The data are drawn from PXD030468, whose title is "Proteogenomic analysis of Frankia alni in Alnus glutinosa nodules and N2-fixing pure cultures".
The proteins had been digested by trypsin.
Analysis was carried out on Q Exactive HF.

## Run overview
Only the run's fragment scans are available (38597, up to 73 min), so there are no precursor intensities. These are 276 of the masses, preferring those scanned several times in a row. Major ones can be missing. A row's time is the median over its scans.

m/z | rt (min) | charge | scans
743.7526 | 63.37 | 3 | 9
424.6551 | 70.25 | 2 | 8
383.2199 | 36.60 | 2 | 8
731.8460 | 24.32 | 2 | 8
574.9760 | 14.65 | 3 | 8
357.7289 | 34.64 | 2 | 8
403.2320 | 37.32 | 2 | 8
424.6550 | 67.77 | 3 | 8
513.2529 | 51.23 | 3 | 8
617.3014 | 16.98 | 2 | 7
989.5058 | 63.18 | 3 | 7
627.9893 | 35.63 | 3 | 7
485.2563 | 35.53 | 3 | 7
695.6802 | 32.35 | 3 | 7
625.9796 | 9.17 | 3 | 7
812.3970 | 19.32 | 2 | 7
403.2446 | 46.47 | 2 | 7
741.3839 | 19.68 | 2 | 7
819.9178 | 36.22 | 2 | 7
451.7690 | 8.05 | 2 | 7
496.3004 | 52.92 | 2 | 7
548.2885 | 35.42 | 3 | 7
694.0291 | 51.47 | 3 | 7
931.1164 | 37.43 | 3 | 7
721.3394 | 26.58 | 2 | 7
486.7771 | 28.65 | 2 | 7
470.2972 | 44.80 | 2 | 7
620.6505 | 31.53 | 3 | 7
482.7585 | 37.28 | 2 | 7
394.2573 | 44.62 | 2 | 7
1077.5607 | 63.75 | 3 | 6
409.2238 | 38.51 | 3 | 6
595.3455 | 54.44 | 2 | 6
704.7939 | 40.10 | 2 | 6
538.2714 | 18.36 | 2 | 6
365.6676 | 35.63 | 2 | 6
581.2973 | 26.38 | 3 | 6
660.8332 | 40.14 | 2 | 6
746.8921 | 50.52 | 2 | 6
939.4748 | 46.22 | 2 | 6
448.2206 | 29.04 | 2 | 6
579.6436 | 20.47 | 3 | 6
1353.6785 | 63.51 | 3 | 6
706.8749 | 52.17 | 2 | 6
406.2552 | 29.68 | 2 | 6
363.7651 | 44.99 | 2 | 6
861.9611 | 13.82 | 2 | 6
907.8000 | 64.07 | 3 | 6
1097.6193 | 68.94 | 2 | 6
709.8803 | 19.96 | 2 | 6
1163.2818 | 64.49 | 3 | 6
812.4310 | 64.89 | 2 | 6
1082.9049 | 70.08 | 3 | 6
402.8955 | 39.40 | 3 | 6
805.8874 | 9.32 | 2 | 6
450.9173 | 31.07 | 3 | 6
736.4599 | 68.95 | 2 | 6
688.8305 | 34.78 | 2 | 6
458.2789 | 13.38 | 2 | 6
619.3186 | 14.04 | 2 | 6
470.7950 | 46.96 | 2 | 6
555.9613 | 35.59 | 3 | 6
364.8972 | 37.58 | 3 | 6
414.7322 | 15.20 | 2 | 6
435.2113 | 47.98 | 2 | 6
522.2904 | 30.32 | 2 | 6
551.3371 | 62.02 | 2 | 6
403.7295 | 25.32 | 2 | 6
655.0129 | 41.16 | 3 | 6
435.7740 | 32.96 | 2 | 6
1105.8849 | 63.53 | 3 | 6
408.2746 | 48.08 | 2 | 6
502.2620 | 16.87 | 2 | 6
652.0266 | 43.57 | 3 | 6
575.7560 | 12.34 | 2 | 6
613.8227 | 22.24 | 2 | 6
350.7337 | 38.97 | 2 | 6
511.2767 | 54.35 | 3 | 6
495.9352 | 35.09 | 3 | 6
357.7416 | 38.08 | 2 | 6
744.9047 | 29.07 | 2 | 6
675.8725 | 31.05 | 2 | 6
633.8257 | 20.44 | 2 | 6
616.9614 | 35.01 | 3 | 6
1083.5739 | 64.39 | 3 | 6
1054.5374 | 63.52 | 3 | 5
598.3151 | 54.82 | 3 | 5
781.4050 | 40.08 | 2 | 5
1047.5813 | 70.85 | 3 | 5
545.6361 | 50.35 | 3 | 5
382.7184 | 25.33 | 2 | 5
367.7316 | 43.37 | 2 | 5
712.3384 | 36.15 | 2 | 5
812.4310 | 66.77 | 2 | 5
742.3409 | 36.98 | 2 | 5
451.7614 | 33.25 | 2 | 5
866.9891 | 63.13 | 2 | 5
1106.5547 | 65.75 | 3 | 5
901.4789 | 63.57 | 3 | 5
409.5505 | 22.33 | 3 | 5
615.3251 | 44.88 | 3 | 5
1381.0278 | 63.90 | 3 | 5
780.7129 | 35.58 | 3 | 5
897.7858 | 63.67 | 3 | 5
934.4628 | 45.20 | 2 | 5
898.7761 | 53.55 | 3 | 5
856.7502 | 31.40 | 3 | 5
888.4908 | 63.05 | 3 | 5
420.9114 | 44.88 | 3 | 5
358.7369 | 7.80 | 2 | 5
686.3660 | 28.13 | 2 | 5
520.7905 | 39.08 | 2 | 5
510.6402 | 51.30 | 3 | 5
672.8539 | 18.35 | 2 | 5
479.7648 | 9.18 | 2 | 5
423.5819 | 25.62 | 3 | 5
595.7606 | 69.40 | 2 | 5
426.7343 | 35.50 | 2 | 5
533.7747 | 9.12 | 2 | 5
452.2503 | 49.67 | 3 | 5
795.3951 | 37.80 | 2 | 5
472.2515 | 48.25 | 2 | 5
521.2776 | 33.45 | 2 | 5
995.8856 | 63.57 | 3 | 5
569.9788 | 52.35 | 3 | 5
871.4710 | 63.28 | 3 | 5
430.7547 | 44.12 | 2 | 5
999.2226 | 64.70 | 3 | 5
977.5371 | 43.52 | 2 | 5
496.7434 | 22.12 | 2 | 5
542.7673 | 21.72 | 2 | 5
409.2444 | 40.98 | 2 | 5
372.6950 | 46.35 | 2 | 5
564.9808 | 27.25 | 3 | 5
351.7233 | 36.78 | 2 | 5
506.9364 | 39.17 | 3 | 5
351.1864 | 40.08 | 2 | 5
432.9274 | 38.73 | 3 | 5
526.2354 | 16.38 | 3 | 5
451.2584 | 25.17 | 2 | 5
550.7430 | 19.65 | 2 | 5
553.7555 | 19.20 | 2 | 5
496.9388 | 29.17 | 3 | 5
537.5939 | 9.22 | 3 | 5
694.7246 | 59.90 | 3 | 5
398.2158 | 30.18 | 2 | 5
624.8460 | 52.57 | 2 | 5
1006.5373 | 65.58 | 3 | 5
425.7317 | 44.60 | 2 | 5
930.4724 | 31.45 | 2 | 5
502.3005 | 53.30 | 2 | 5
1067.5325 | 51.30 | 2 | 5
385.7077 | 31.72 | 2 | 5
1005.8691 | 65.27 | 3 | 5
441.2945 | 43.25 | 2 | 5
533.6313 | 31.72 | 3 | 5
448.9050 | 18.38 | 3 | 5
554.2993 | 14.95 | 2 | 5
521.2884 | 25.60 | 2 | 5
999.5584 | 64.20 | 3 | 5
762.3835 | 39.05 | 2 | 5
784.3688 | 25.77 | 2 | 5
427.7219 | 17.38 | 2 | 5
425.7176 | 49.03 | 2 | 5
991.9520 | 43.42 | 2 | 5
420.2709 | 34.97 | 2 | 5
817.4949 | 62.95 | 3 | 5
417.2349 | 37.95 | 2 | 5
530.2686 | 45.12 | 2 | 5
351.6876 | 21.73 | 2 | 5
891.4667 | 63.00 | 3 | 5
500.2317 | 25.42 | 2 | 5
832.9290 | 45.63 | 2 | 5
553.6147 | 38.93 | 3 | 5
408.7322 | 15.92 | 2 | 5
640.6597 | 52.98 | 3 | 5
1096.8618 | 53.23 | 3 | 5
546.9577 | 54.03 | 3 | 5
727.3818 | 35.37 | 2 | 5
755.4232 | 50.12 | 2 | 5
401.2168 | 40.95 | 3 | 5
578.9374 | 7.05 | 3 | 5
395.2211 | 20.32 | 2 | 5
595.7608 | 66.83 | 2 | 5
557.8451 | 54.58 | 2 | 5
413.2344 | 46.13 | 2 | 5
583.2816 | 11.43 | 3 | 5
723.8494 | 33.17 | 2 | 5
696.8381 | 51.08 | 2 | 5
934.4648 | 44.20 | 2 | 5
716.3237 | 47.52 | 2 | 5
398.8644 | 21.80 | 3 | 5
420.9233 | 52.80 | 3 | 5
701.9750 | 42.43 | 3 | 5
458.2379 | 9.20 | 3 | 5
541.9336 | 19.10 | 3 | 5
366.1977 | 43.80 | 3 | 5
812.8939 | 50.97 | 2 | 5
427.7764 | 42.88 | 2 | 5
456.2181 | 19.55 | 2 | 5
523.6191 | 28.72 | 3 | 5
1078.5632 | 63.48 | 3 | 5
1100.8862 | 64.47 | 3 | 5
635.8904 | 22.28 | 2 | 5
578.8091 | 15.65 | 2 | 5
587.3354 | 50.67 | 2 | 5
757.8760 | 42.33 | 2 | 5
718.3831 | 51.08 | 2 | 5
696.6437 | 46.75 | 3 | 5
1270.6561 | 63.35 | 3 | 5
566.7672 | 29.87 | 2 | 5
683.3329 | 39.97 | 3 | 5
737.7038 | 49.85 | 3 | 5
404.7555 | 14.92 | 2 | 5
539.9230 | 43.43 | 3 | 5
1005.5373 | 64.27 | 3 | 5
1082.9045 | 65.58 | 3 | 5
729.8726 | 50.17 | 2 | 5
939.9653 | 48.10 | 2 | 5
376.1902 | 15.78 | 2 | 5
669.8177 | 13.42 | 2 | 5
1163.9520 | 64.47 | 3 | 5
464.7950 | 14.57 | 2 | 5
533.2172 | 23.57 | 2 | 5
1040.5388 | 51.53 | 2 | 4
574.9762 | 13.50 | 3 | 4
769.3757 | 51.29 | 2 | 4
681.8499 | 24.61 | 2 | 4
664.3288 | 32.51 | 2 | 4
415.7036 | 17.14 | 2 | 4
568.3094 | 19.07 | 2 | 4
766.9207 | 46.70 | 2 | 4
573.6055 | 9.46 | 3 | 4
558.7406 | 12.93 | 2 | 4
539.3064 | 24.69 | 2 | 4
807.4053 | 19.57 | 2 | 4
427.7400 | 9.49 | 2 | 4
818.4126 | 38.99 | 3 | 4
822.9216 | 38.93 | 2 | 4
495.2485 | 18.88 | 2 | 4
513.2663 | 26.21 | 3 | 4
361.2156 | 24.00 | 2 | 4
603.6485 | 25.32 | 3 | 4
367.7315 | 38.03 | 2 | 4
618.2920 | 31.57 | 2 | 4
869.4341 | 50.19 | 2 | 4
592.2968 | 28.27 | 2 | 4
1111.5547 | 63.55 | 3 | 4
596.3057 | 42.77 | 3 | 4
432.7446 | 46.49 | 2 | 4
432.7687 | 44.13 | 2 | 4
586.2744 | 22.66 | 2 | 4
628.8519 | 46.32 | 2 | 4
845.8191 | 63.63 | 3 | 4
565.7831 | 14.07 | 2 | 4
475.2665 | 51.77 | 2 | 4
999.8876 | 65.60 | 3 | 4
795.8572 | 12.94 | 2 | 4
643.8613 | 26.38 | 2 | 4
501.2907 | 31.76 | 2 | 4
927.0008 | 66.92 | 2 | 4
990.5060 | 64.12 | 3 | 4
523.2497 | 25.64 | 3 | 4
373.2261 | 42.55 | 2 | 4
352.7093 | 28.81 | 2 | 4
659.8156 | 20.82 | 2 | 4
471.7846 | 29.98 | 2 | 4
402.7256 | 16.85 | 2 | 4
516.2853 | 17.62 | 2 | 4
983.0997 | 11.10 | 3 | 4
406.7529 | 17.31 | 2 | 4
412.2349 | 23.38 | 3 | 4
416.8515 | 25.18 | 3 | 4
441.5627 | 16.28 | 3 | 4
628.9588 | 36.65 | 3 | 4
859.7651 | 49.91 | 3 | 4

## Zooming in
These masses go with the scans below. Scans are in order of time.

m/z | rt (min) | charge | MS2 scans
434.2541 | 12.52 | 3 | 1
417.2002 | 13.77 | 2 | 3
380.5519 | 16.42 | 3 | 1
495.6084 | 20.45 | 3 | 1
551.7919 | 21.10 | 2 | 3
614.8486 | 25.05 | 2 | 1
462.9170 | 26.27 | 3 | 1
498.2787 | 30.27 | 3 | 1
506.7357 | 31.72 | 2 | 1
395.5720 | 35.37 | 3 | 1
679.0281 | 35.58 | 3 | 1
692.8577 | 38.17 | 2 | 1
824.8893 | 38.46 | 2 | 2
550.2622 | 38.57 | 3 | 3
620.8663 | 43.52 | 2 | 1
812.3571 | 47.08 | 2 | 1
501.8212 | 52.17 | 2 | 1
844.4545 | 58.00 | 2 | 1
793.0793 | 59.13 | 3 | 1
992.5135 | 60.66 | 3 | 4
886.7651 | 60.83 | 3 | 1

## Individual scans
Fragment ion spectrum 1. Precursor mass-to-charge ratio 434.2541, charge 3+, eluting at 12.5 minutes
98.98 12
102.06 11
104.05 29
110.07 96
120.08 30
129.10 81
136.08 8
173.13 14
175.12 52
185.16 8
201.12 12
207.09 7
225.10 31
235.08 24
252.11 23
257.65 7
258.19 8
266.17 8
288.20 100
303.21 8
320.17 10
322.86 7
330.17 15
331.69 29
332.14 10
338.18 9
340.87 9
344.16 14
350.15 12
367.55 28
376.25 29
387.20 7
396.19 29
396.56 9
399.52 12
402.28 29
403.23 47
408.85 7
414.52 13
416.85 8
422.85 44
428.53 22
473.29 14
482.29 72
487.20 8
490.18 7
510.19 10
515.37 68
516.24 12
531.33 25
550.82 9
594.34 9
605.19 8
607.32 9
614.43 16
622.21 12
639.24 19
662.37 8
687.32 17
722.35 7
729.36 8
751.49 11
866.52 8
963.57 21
Assignment: LSHPDHVLVKR
How sure: 0.99
Not ruled out: nothing close
Fragment ions: 175.12 = y1, 303.21 = y2, 402.28 = y3, 515.37 = y4, 258.19 = y4^2, 614.43 = y5, 751.49 = y6, 376.25 = y6^2, 866.52 = y7, 963.57 = y8, 482.29 = y8^2, 550.82 = y9^2, 367.55 = y9^3, 594.34 = y10^2, 396.56 = y10^3, 201.12 = b2, 338.18 = b3, 687.32 = b6, 344.16 = b6^2, 473.29 = y8-H2O^2, 320.17 = b3-H2O, 173.13 = a2, 350.15 = int HPD, 487.20 = int HPDH, 110.07 = H immonium

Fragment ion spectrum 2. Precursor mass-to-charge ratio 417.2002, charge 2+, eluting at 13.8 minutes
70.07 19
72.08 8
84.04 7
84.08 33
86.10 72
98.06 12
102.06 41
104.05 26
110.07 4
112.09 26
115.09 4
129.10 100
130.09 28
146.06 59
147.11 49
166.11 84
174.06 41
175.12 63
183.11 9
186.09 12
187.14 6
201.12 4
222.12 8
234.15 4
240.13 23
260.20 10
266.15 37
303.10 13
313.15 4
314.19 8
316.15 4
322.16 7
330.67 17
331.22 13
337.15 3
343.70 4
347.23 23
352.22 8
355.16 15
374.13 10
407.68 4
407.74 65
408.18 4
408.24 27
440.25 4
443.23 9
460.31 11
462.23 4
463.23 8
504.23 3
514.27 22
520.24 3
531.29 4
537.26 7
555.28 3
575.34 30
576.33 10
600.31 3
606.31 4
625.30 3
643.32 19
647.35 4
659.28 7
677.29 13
Assignment: unassigned

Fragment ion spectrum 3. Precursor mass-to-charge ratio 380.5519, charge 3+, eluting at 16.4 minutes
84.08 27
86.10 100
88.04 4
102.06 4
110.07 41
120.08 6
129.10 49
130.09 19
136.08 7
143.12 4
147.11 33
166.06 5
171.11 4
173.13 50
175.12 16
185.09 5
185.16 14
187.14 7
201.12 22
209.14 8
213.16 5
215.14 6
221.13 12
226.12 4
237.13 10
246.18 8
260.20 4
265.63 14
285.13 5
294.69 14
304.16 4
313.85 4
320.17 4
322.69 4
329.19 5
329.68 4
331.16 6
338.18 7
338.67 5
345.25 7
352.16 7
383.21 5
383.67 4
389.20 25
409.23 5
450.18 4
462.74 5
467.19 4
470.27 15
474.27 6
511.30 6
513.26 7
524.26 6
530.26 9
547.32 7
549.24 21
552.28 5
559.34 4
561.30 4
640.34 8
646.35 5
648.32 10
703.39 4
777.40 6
Assignment: SIHVDDKVVK
How sure: 0.99
Not ruled out: nothing close
Fragment ions: 147.11 = y1, 246.18 = y2, 345.25 = y3, 173.13 = y3^2, 294.69 = y5^2, 703.39 = y6, 470.27 = y8^2, 313.85 = y8^3, 201.12 = b2, 338.18 = b3, 552.28 = b5, 129.10 = y1-H2O, 130.09 = y1-NH3, 320.17 = b3-H2O, 209.14 = int HV-CO, 237.13 = int HV, 352.16 = int HVD, 467.19 = int HVDD, 84.08 = K-NH3 immonium, 86.10 = L/I immonium, 88.04 = D immonium, 110.07 = H immonium

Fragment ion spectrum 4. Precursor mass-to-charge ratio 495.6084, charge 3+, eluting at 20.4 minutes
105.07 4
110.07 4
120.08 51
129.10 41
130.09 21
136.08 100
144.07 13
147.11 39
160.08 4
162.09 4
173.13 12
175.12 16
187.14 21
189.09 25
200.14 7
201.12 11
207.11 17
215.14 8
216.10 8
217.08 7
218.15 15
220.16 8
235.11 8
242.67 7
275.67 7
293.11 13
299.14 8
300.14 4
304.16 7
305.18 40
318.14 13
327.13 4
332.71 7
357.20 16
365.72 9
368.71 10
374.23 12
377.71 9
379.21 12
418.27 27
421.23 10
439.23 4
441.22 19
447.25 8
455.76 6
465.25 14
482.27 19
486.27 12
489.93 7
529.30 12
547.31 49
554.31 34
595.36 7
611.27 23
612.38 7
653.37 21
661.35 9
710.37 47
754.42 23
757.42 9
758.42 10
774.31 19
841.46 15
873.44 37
Assignment: KKNLQYYEISAK
How sure: 0.99
Not ruled out: nothing close
Fragment ions: 147.11 = y1, 218.15 = y2, 305.18 = y3, 418.27 = y4, 547.31 = y5, 710.37 = y6, 873.44 = y7, 129.10 = b2^2, 242.67 = b4^2, 612.38 = b5, 130.09 = y1-NH3, 200.14 = y2-H2O, 201.12 = y2-NH3, 529.30 = y5-H2O, 595.36 = b5-NH3, 758.42 = b6-NH3, 661.35 = b11-NH3^2, 489.93 = p-NH3^3, 293.11 = int YE, 299.14 = int YY-CO, 327.13 = int YY, 136.08 = Y immonium

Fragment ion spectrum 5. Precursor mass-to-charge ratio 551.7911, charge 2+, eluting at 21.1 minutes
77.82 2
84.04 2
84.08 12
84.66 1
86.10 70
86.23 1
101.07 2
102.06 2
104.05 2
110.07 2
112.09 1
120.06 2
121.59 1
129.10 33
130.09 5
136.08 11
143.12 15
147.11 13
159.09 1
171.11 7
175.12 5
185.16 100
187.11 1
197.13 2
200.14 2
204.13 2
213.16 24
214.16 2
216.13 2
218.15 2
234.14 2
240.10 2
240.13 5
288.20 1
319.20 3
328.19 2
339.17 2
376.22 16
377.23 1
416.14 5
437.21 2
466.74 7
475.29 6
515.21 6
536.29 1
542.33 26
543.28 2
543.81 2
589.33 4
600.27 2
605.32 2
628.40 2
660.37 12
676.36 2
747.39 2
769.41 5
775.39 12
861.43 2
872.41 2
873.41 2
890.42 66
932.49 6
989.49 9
Assignment: LVDDANVGTAK
How sure: 0.99
Not ruled out: nothing close
Fragment ions: 147.11 = y1, 218.15 = y2, 319.20 = y3, 376.22 = y4, 475.29 = y5, 589.33 = y6, 660.37 = y7, 775.39 = y8, 890.42 = y9, 989.49 = y10, 213.16 = b2, 328.19 = b3, 129.10 = y1-H2O, 130.09 = y1-NH3, 200.14 = y2-H2O, 872.41 = y9-H2O, 185.16 = a2, 543.28 = p-NH3^2, 416.14 = int DDAN, 84.08 = K-NH3 immonium, 86.10 = L/I immonium

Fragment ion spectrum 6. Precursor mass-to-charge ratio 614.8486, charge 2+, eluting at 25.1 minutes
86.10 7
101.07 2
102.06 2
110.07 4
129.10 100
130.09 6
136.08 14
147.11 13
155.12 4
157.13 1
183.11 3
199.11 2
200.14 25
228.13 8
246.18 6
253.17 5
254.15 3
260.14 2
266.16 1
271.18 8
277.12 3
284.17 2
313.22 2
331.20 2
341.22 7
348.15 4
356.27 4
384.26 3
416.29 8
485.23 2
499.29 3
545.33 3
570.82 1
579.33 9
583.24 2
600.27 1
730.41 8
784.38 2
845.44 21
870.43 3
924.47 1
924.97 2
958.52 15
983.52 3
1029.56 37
Assignment: AKAIDNAEGLVK
How sure: 0.99
Not ruled out: nothing close
Fragment ions: 147.11 = y1, 246.18 = y2, 416.29 = y4, 545.33 = y5, 730.41 = y7, 845.44 = y8, 958.52 = y9, 1029.56 = y10, 579.33 = y11^2, 200.14 = b2, 271.18 = b3, 384.26 = b4, 499.29 = b5, 870.43 = b9, 983.52 = b10, 129.10 = y1-H2O, 130.09 = y1-NH3, 570.82 = y11-NH3^2, 183.11 = b2-NH3, 253.17 = b3-H2O, 254.15 = b3-NH3, 356.27 = a4, 313.22 = int KAI, 86.10 = L/I immonium, 102.06 = E immonium

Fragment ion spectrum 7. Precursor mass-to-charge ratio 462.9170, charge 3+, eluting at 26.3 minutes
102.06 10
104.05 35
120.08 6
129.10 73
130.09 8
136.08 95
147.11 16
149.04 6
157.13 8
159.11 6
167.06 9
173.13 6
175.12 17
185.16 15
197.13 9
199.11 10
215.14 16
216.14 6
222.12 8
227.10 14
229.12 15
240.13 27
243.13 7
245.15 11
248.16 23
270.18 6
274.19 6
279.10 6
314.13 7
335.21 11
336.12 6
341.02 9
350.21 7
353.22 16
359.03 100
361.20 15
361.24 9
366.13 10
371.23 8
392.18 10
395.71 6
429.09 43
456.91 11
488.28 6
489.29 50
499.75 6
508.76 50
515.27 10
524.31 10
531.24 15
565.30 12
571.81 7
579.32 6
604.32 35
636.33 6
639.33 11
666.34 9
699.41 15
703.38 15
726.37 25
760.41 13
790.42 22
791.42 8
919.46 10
Assignment: TVAVPESVDWRK
How sure: 0.99
Not ruled out: nothing close
Fragment ions: 147.11 = y1, 489.29 = y3, 245.15 = y3^2, 604.32 = y4, 703.38 = y5, 790.42 = y6, 395.71 = y6^2, 919.46 = y7, 508.76 = y8^2, 371.23 = b4, 129.10 = y1-H2O, 130.09 = y1-NH3, 499.75 = y8-H2O^2, 353.22 = b4-H2O, 579.32 = b6-H2O, 666.34 = b7-H2O, 173.13 = a2, 456.91 = p-H2O^3, 270.18 = int VAV, 314.13 = int PES, 102.06 = E immonium

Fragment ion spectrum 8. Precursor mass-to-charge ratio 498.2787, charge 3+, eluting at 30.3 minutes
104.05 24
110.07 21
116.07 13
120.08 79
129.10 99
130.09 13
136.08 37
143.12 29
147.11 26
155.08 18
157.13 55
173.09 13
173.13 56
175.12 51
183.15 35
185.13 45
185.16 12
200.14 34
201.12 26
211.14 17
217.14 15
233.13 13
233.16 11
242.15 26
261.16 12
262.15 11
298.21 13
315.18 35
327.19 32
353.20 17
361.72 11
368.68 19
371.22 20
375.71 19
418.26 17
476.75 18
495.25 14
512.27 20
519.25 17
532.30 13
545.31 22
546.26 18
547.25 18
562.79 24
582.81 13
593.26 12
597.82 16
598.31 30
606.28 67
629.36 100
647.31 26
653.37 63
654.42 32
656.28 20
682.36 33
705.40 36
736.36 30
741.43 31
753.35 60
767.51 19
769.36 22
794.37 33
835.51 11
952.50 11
Assignment: ALIATAGNVHAAVER
How sure: 0.99
Not ruled out: nothing close
Fragment ions: 175.12 = y1, 545.31 = y5, 682.36 = y6, 952.50 = y9, 476.75 = y9^2, 512.27 = y10^2, 562.79 = y11^2, 598.31 = y12^2, 185.13 = b2, 298.21 = b3, 157.13 = a2, 110.07 = H immonium

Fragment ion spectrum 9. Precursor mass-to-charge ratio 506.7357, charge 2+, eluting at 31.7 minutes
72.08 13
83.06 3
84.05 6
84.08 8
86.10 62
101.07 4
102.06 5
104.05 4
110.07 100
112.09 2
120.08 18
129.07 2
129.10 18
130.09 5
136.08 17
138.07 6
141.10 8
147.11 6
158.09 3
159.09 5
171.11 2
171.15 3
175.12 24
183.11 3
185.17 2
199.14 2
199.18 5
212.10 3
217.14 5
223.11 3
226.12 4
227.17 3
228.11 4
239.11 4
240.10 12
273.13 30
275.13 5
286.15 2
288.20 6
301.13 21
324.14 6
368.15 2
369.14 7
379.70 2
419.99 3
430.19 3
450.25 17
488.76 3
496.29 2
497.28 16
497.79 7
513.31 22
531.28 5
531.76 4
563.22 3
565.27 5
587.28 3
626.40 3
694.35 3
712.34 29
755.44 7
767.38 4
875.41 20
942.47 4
Assignment: HYFDFQR
How sure: 0.99
Not ruled out: nothing close
Fragment ions: 175.12 = y1, 450.25 = y3, 565.27 = y4, 712.34 = y5, 875.41 = y6, 301.13 = b2, 563.22 = b4, 158.09 = y1-NH3, 286.15 = y2-NH3, 430.19 = b3-H2O, 273.13 = a2, 84.05 = Q-NH3 immonium, 101.07 = Q immonium, 110.07 = H immonium, 112.09 = R-NH3 immonium, 120.08 = F immonium, 136.08 = Y immonium

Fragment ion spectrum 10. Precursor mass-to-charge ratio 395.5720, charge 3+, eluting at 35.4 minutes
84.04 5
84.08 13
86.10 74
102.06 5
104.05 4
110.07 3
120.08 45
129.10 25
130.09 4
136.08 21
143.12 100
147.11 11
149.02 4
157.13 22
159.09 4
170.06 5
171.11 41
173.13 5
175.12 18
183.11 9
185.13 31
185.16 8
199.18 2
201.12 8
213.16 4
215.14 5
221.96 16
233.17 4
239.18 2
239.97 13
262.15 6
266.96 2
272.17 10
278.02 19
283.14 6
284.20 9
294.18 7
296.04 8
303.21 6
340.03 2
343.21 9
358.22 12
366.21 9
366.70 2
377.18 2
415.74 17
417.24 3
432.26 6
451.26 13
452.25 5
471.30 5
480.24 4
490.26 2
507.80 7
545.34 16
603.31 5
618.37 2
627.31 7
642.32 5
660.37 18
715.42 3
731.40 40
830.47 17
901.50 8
Assignment: AVLAVADLERK
How sure: 0.99
Not ruled out: nothing close
Fragment ions: 147.11 = y1, 303.21 = y2, 432.26 = y3, 545.34 = y4, 660.37 = y5, 731.40 = y6, 366.21 = y6^2, 830.47 = y7, 415.74 = y7^2, 901.50 = y8, 451.26 = y8^2, 507.80 = y9^2, 171.11 = b2, 284.20 = b3, 129.10 = y1-H2O, 130.09 = y1-NH3, 143.12 = a2, 157.13 = int LA-CO, 185.13 = int LA, 185.16 = int VL-CO, 213.16 = int VL, 84.04 = E-H2O immonium, 84.08 = K-NH3 immonium, 86.10 = L/I immonium, 102.06 = E immonium

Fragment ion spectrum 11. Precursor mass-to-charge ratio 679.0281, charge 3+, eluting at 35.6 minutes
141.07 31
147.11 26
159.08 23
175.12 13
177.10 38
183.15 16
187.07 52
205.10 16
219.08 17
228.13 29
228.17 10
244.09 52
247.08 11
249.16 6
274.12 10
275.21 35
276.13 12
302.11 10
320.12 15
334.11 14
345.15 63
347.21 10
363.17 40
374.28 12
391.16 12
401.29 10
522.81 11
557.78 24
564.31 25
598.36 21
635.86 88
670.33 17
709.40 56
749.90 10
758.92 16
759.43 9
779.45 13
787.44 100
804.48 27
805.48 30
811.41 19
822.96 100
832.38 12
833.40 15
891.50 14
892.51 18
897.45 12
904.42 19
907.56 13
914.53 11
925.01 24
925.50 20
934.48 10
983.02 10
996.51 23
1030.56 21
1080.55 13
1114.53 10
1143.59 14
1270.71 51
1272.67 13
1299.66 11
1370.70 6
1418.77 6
Assignment: ADGFAGVFPEHKYEIVKK
How sure: 0.99
Not ruled out: nothing close
Fragment ions: 147.11 = y1, 275.21 = y2, 374.28 = y3, 779.45 = y6, 907.56 = y7, 522.81 = y8^2, 1270.71 = y10, 635.86 = y10^2, 709.40 = y11^2, 758.92 = y12^2, 787.44 = y13^2, 822.96 = y14^2, 925.01 = y16^2, 187.07 = b2, 244.09 = b3, 391.16 = b4, 159.08 = a2, 363.17 = a4, 177.10 = int GF-CO, 205.10 = int GF, 228.13 = int AGV, 228.17 = int VK, 276.13 = int GFA, 320.12 = int DGF

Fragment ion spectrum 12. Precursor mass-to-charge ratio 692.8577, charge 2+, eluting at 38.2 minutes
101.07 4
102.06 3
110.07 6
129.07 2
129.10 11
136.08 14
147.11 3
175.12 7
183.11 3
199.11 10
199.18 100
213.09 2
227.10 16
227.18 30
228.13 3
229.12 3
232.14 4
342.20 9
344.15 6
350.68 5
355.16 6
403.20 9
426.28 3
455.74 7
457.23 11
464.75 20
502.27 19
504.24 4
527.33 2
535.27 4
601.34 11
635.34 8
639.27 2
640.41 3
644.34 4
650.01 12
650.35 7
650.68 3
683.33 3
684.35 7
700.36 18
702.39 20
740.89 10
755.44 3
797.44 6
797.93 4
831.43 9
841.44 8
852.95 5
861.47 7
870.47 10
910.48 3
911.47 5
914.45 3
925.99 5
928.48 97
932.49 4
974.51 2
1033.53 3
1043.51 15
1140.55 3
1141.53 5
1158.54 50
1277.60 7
Assignment: LIDDPQ(deam)TVVNNR
How sure: 0.99
Not ruled out: nothing close
Fragment ions: 175.12 = y1, 403.20 = y3, 502.27 = y4, 601.34 = y5, 702.39 = y6, 831.43 = y7, 928.48 = y8, 464.75 = y8^2, 1043.51 = y9, 1158.54 = y10, 227.18 = b2, 342.20 = b3, 457.23 = b4, 910.48 = y8-H2O, 455.74 = y8-H2O^2, 199.18 = a2, 199.11 = int PQ(deam)-CO, 213.09 = int DP, 227.10 = int PQ(deam), 229.12 = int ID, 344.15 = int IDD

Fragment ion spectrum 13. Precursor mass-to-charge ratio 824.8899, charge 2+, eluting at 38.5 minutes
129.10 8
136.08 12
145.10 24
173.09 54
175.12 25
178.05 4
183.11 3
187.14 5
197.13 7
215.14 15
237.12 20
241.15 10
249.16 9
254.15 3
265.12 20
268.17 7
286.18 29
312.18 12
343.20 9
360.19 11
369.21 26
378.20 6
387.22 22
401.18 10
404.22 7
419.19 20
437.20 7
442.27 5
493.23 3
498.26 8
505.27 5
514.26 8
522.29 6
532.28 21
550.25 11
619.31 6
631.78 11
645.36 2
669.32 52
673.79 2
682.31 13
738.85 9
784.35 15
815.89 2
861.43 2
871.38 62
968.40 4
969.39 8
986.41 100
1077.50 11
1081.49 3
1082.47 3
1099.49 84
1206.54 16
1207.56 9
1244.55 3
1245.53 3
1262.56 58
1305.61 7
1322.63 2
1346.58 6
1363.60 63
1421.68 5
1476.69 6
Assignment: TALTYIDSDGNWHR
How sure: 0.90
Not ruled out: nothing close
Fragment ions: 175.12 = y1, 312.18 = y2, 498.26 = y3, 669.32 = y5, 784.35 = y6, 871.38 = y7, 986.41 = y8, 1099.49 = y9, 550.25 = y9^2, 1262.56 = y10, 631.78 = y10^2, 1363.60 = y11, 682.31 = y11^2, 1476.69 = y12, 738.85 = y12^2, 173.09 = b2, 286.18 = b3, 387.22 = b4, 968.40 = y8-H2O, 969.39 = y8-NH3, 1082.47 = y9-NH3, 1244.55 = y10-H2O, 1245.53 = y10-NH3, 1346.58 = y11-NH3, 673.79 = y11-NH3^2, 268.17 = b3-H2O, 369.21 = b4-H2O, 532.28 = b5-H2O, 645.36 = b6-H2O, 145.10 = a2, 815.89 = p-H2O^2, 187.14 = int LT-CO, 197.13 = int LT-H2O, 215.14 = int LT, 237.12 = int TY-CO, 265.12 = int TY, 360.19 = int LTY-H2O, 378.20 = int LTY, 493.23 = int TYID, 136.08 = Y immonium

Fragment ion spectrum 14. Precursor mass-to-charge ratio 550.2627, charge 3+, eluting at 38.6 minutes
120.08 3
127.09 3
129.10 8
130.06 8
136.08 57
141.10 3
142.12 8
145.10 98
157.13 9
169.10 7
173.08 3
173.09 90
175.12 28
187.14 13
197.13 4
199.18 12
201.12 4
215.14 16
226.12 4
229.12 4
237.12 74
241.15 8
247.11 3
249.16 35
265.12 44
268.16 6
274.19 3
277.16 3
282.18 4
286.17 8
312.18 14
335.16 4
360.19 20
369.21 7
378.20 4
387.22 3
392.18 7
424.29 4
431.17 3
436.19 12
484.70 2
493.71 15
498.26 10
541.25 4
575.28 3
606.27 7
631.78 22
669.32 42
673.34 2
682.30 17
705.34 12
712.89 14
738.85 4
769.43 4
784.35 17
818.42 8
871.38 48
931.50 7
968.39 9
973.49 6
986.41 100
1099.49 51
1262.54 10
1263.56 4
The same neutral mass as scan 13, at another charge and at about the same time. The peaks in common include scan 13's y6, y7, y8, y9, y10, y10^2, y11^2 and y12^2.
Assignment: TALTYIDSDGNWHR
How sure: 0.90
Not ruled out: nothing close
Fragment ions: 175.12 = y1, 312.18 = y2, 498.26 = y3, 669.32 = y5, 335.16 = y5^2, 784.35 = y6, 871.38 = y7, 436.19 = y7^2, 986.41 = y8, 493.71 = y8^2, 1099.49 = y9, 1262.54 = y10, 631.78 = y10^2, 682.30 = y11^2, 738.85 = y12^2, 173.09 = b2, 286.17 = b3, 387.22 = b4, 968.39 = y8-H2O, 484.70 = y8-H2O^2, 541.25 = y9-H2O^2, 268.16 = b3-H2O, 369.21 = b4-H2O, 145.10 = a2, 187.14 = int LT-CO, 197.13 = int LT-H2O, 201.12 = int ID-CO, 215.14 = int LT, 229.12 = int ID, 237.12 = int TY-CO, 247.11 = int TY-H2O, 249.16 = int YI-CO, 265.12 = int TY, 277.16 = int YI, 360.19 = int LTY-H2O, 378.20 = int LTY, 392.18 = int YID, 136.08 = Y immonium

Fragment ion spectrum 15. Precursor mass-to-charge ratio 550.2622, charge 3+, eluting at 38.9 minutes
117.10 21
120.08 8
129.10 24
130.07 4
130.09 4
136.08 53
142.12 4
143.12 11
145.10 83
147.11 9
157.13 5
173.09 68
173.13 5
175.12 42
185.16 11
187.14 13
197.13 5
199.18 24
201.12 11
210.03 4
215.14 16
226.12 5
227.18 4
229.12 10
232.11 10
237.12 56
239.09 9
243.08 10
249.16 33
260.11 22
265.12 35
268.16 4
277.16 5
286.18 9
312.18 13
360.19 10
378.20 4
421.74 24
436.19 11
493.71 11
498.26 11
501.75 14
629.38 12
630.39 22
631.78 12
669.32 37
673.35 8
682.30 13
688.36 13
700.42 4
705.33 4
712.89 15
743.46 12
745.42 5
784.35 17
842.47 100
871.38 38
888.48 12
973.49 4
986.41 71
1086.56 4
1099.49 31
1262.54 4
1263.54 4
Same neutral mass as scan 13, at another charge and at about the same time. Shared peaks include scan 13's y5, y6, y7, y8, y9, y10, y10^2 and y11^2.
Assignment: TALTYIDSDGNWHR
How sure: 0.90
Not ruled out: nothing close
Fragment ions: 175.12 = y1, 312.18 = y2, 498.26 = y3, 669.32 = y5, 784.35 = y6, 871.38 = y7, 436.19 = y7^2, 986.41 = y8, 493.71 = y8^2, 1099.49 = y9, 1262.54 = y10, 631.78 = y10^2, 682.30 = y11^2, 173.09 = b2, 286.18 = b3, 268.16 = b3-H2O, 145.10 = a2, 187.14 = int LT-CO, 197.13 = int LT-H2O, 201.12 = int ID-CO, 215.14 = int LT, 229.12 = int ID, 237.12 = int TY-CO, 249.16 = int YI-CO, 265.12 = int TY, 277.16 = int YI, 360.19 = int LTY-H2O, 378.20 = int LTY, 136.08 = Y immonium, 1263.54 = y10 iso1

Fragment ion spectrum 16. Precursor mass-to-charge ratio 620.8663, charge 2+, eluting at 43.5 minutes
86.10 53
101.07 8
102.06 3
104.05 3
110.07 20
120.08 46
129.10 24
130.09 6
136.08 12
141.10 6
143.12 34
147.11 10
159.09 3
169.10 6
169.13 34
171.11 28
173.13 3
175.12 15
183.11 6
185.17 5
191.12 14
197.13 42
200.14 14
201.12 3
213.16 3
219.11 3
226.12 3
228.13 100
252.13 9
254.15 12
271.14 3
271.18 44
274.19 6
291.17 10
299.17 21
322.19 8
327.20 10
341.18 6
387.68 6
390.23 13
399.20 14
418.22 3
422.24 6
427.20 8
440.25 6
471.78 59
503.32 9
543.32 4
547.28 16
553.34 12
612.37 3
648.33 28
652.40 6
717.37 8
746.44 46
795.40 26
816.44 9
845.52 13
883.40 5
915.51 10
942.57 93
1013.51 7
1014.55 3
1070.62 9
Assignment: GIGAPVGSVIVGSK
How sure: 0.99
Not ruled out: nothing close
Fragment ions: 147.11 = y1, 291.17 = y3, 390.23 = y4, 503.32 = y5, 746.44 = y8, 845.52 = y9, 942.57 = y10, 471.78 = y10^2, 1070.62 = y12, 171.11 = b2, 228.13 = b3, 299.17 = b4, 129.10 = y1-H2O, 130.09 = y1-NH3, 143.12 = a2, 200.14 = a3, 271.18 = a4, 141.10 = int AP-CO, 169.10 = int AP, 169.13 = int PV-CO, 185.17 = int VI-CO, 197.13 = int PV, 213.16 = int VI, 226.12 = int GAP, 254.15 = int PVG, 341.18 = int PVGS, 440.25 = int PVGSV, 553.34 = int PVGSVI, 86.10 = L/I immonium

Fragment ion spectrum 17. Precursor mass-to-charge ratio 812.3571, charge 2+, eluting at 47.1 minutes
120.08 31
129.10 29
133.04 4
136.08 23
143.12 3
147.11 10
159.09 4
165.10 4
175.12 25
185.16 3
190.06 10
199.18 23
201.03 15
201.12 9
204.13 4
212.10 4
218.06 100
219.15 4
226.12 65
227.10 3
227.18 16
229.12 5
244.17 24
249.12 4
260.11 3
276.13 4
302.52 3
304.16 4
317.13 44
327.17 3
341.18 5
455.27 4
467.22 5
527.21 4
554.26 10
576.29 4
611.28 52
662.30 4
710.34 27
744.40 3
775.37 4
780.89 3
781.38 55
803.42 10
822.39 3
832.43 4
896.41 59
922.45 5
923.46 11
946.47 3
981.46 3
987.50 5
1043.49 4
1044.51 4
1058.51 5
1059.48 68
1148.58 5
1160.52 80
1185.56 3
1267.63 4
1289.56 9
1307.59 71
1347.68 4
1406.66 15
Assignment: GC(cam)VFTYDAVGSYER
How sure: 0.99
Not ruled out: nothing close
Fragment ions: 175.12 = y1, 304.16 = y2, 467.22 = y3, 554.26 = y4, 611.28 = y5, 710.34 = y6, 781.38 = y7, 896.41 = y8, 1059.48 = y9, 1160.52 = y10, 1307.59 = y11, 1406.66 = y12, 218.06 = b2, 317.13 = b3, 190.06 = a2, 249.12 = int FT, 260.11 = int C(cam)V, 527.21 = int FTYD, 120.08 = F immonium, 133.04 = C(cam) immonium, 136.08 = Y immonium

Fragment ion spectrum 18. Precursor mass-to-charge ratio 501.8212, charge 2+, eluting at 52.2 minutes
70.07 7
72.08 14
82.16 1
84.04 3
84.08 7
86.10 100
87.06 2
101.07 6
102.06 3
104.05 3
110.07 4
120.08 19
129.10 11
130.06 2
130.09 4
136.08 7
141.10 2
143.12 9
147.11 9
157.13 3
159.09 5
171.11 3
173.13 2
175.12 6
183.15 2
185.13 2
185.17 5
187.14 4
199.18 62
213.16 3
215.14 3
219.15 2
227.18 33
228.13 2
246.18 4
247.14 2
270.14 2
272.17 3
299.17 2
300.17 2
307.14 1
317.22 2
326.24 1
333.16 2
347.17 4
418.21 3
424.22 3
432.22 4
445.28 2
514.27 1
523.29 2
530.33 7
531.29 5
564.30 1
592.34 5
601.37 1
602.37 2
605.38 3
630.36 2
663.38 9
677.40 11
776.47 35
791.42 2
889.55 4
Assignment: ILLAFQAVK
How sure: 0.99
Not ruled out: nothing close
Fragment ions: 147.11 = y1, 246.18 = y2, 317.22 = y3, 445.28 = y4, 592.34 = y5, 663.38 = y6, 776.47 = y7, 889.55 = y8, 227.18 = b2, 129.10 = y1-H2O, 130.09 = y1-NH3, 199.18 = a2, 143.12 = int AV-CO, 157.13 = int LA-CO, 171.11 = int AV, 185.13 = int LA, 299.17 = int QAV, 347.17 = int AFQ, 418.21 = int AFQA, 72.08 = V immonium, 84.04 = Q-NH3 immonium, 84.08 = K-NH3 immonium, 86.10 = L/I immonium, 101.07 = Q immonium, 120.08 = F immonium

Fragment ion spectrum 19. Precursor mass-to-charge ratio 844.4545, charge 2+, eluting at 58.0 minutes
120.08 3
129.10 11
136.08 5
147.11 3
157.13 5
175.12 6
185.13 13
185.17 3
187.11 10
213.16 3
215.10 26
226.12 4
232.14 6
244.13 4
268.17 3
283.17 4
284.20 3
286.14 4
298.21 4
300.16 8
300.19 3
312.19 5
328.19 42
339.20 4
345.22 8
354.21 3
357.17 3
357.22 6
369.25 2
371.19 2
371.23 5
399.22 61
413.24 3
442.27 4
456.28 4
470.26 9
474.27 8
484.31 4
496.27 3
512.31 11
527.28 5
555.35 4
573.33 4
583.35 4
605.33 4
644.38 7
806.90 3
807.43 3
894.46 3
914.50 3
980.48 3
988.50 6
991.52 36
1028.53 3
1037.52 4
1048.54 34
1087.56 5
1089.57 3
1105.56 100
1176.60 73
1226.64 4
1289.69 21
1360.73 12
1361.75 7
Assignment: DVIALAGGPSYAVELGR
How sure: 0.99
Not ruled out: nothing close
Fragment ions: 175.12 = y1, 232.14 = y2, 345.22 = y3, 474.27 = y4, 573.33 = y5, 644.38 = y6, 807.43 = y7, 894.46 = y8, 991.52 = y9, 496.27 = y9^2, 1048.54 = y10, 1105.56 = y11, 1176.60 = y12, 1289.69 = y13, 1360.73 = y14, 215.10 = b2, 328.19 = b3, 399.22 = b4, 512.31 = b5, 583.35 = b6, 1087.56 = y11-H2O, 187.11 = a2, 300.19 = a3, 371.23 = a4, 555.35 = a6, 157.13 = int IA-CO, 185.13 = int IA, 185.17 = int VI-CO, 213.16 = int VI, 284.20 = int VIA, 298.21 = int IAL, 300.16 = int AVE, 369.25 = int IALA, 413.24 = int AVEL, 136.08 = Y immonium

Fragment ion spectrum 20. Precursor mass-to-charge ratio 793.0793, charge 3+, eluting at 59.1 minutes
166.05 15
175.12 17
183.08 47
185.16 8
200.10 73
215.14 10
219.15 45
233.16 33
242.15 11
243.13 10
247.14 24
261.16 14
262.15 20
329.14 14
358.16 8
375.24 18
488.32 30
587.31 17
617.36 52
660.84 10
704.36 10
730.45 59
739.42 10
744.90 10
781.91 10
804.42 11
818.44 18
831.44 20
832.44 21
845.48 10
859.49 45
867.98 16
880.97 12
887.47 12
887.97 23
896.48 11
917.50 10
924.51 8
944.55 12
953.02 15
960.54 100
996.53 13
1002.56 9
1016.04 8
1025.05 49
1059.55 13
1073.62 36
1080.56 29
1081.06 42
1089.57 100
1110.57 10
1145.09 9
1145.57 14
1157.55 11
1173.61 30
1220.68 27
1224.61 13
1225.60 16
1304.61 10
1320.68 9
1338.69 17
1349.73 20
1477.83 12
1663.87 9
Assignment: AQEGSLQGEKEFLTEIELLSR
How sure: 0.99
Not ruled out: nothing close
Fragment ions: 175.12 = y1, 262.15 = y2, 375.24 = y3, 488.32 = y4, 617.36 = y5, 730.45 = y6, 859.49 = y7, 960.54 = y8, 1073.62 = y9, 1220.68 = y10, 1349.73 = y11, 1477.83 = y12, 739.42 = y12^2, 1663.87 = y14, 832.44 = y14^2, 896.48 = y15^2, 953.02 = y16^2, 996.53 = y17^2, 1025.05 = y18^2, 1089.57 = y19^2, 200.10 = b2, 329.14 = b3, 1157.55 = b11, 1304.61 = b12, 887.47 = y15-H2O^2, 887.97 = y15-NH3^2, 1016.04 = y18-H2O^2, 1080.56 = y19-H2O^2, 1081.06 = y19-NH3^2, 1145.09 = y20-NH3^2, 183.08 = b2-NH3, 215.14 = int LT, 233.16 = int FL-CO, 242.15 = int LQ, 243.13 = int EI, 261.16 = int FL

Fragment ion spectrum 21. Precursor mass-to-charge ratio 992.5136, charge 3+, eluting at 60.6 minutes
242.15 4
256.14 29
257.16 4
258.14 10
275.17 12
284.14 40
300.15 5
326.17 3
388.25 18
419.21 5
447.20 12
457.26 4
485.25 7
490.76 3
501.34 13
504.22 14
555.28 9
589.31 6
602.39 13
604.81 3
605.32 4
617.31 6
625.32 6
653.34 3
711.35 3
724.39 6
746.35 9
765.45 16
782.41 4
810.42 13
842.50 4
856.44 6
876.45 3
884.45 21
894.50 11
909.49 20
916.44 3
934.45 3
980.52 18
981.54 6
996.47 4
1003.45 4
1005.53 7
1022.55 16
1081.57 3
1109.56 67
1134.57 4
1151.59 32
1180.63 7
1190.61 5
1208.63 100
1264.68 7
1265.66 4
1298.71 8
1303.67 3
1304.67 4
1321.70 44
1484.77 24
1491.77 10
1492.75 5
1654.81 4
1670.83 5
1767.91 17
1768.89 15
Assignment: unidentified

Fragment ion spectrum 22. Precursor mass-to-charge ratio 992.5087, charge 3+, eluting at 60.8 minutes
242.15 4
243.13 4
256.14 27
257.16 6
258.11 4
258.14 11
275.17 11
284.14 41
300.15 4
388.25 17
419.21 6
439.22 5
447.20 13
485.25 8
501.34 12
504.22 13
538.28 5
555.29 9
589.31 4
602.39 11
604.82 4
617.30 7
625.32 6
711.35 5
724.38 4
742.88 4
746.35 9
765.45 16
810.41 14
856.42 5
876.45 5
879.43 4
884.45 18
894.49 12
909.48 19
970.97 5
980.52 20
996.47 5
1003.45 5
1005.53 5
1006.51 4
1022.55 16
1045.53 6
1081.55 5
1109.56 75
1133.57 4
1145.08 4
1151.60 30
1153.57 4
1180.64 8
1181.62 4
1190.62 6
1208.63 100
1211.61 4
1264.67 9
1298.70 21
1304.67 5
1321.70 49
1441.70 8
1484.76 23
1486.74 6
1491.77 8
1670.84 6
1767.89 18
Assignment: not identified

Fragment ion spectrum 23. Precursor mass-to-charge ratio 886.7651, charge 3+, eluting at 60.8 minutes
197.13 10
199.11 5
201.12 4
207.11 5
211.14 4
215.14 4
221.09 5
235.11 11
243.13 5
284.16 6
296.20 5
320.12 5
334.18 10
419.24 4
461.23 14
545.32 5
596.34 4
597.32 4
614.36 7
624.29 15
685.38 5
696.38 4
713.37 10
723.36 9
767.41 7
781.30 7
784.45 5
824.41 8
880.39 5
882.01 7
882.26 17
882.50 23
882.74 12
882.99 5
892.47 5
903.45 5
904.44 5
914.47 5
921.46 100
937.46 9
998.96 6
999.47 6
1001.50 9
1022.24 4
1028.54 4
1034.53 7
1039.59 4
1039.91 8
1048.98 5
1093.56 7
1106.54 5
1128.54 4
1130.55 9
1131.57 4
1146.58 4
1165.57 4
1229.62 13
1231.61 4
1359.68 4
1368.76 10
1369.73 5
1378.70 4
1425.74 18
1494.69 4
Assignment: TSLVNVVATGGYSEDMIPTVGFNMR
How sure: 0.90
Not ruled out: nothing close
Fragment ions: 624.29 = y5, 723.36 = y6, 824.41 = y7, 921.46 = y8, 461.23 = y8^2, 1034.53 = y9, 1165.57 = y10, 614.36 = b6, 784.45 = b8, 1378.70 = b14, 903.45 = y8-H2O, 904.44 = y8-NH3, 284.16 = b3-H2O, 596.34 = b6-H2O, 597.32 = b6-NH3, 696.38 = b7-NH3

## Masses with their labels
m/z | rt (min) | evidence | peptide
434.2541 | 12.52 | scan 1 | LSHPDHVLVKR
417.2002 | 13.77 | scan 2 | no label
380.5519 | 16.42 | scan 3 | SIHVDDKVVK
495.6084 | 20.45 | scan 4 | KKNLQYYEISAK
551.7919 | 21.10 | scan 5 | LVDDANVGTAK
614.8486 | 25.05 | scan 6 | AKAIDNAEGLVK
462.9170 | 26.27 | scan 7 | TVAVPESVDWRK
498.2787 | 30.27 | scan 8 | ALIATAGNVHAAVER
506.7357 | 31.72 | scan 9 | HYFDFQR
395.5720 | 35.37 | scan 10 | AVLAVADLERK
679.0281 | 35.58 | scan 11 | ADGFAGVFPEHKYEIVKK
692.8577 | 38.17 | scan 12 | LIDDPQ(deam)TVVNNR
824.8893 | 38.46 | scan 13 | TALTYIDSDGNWHR
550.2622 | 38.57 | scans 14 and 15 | TALTYIDSDGNWHR
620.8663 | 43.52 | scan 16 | GIGAPVGSVIVGSK
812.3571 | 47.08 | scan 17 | GC(cam)VFTYDAVGSYER
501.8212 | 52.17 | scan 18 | ILLAFQAVK
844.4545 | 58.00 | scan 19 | DVIALAGGPSYAVELGR
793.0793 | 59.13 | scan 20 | AQEGSLQGEKEFLTEIELLSR
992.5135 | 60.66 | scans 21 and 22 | no label
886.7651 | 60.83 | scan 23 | TSLVNVVATGGYSEDMIPTVGFNMR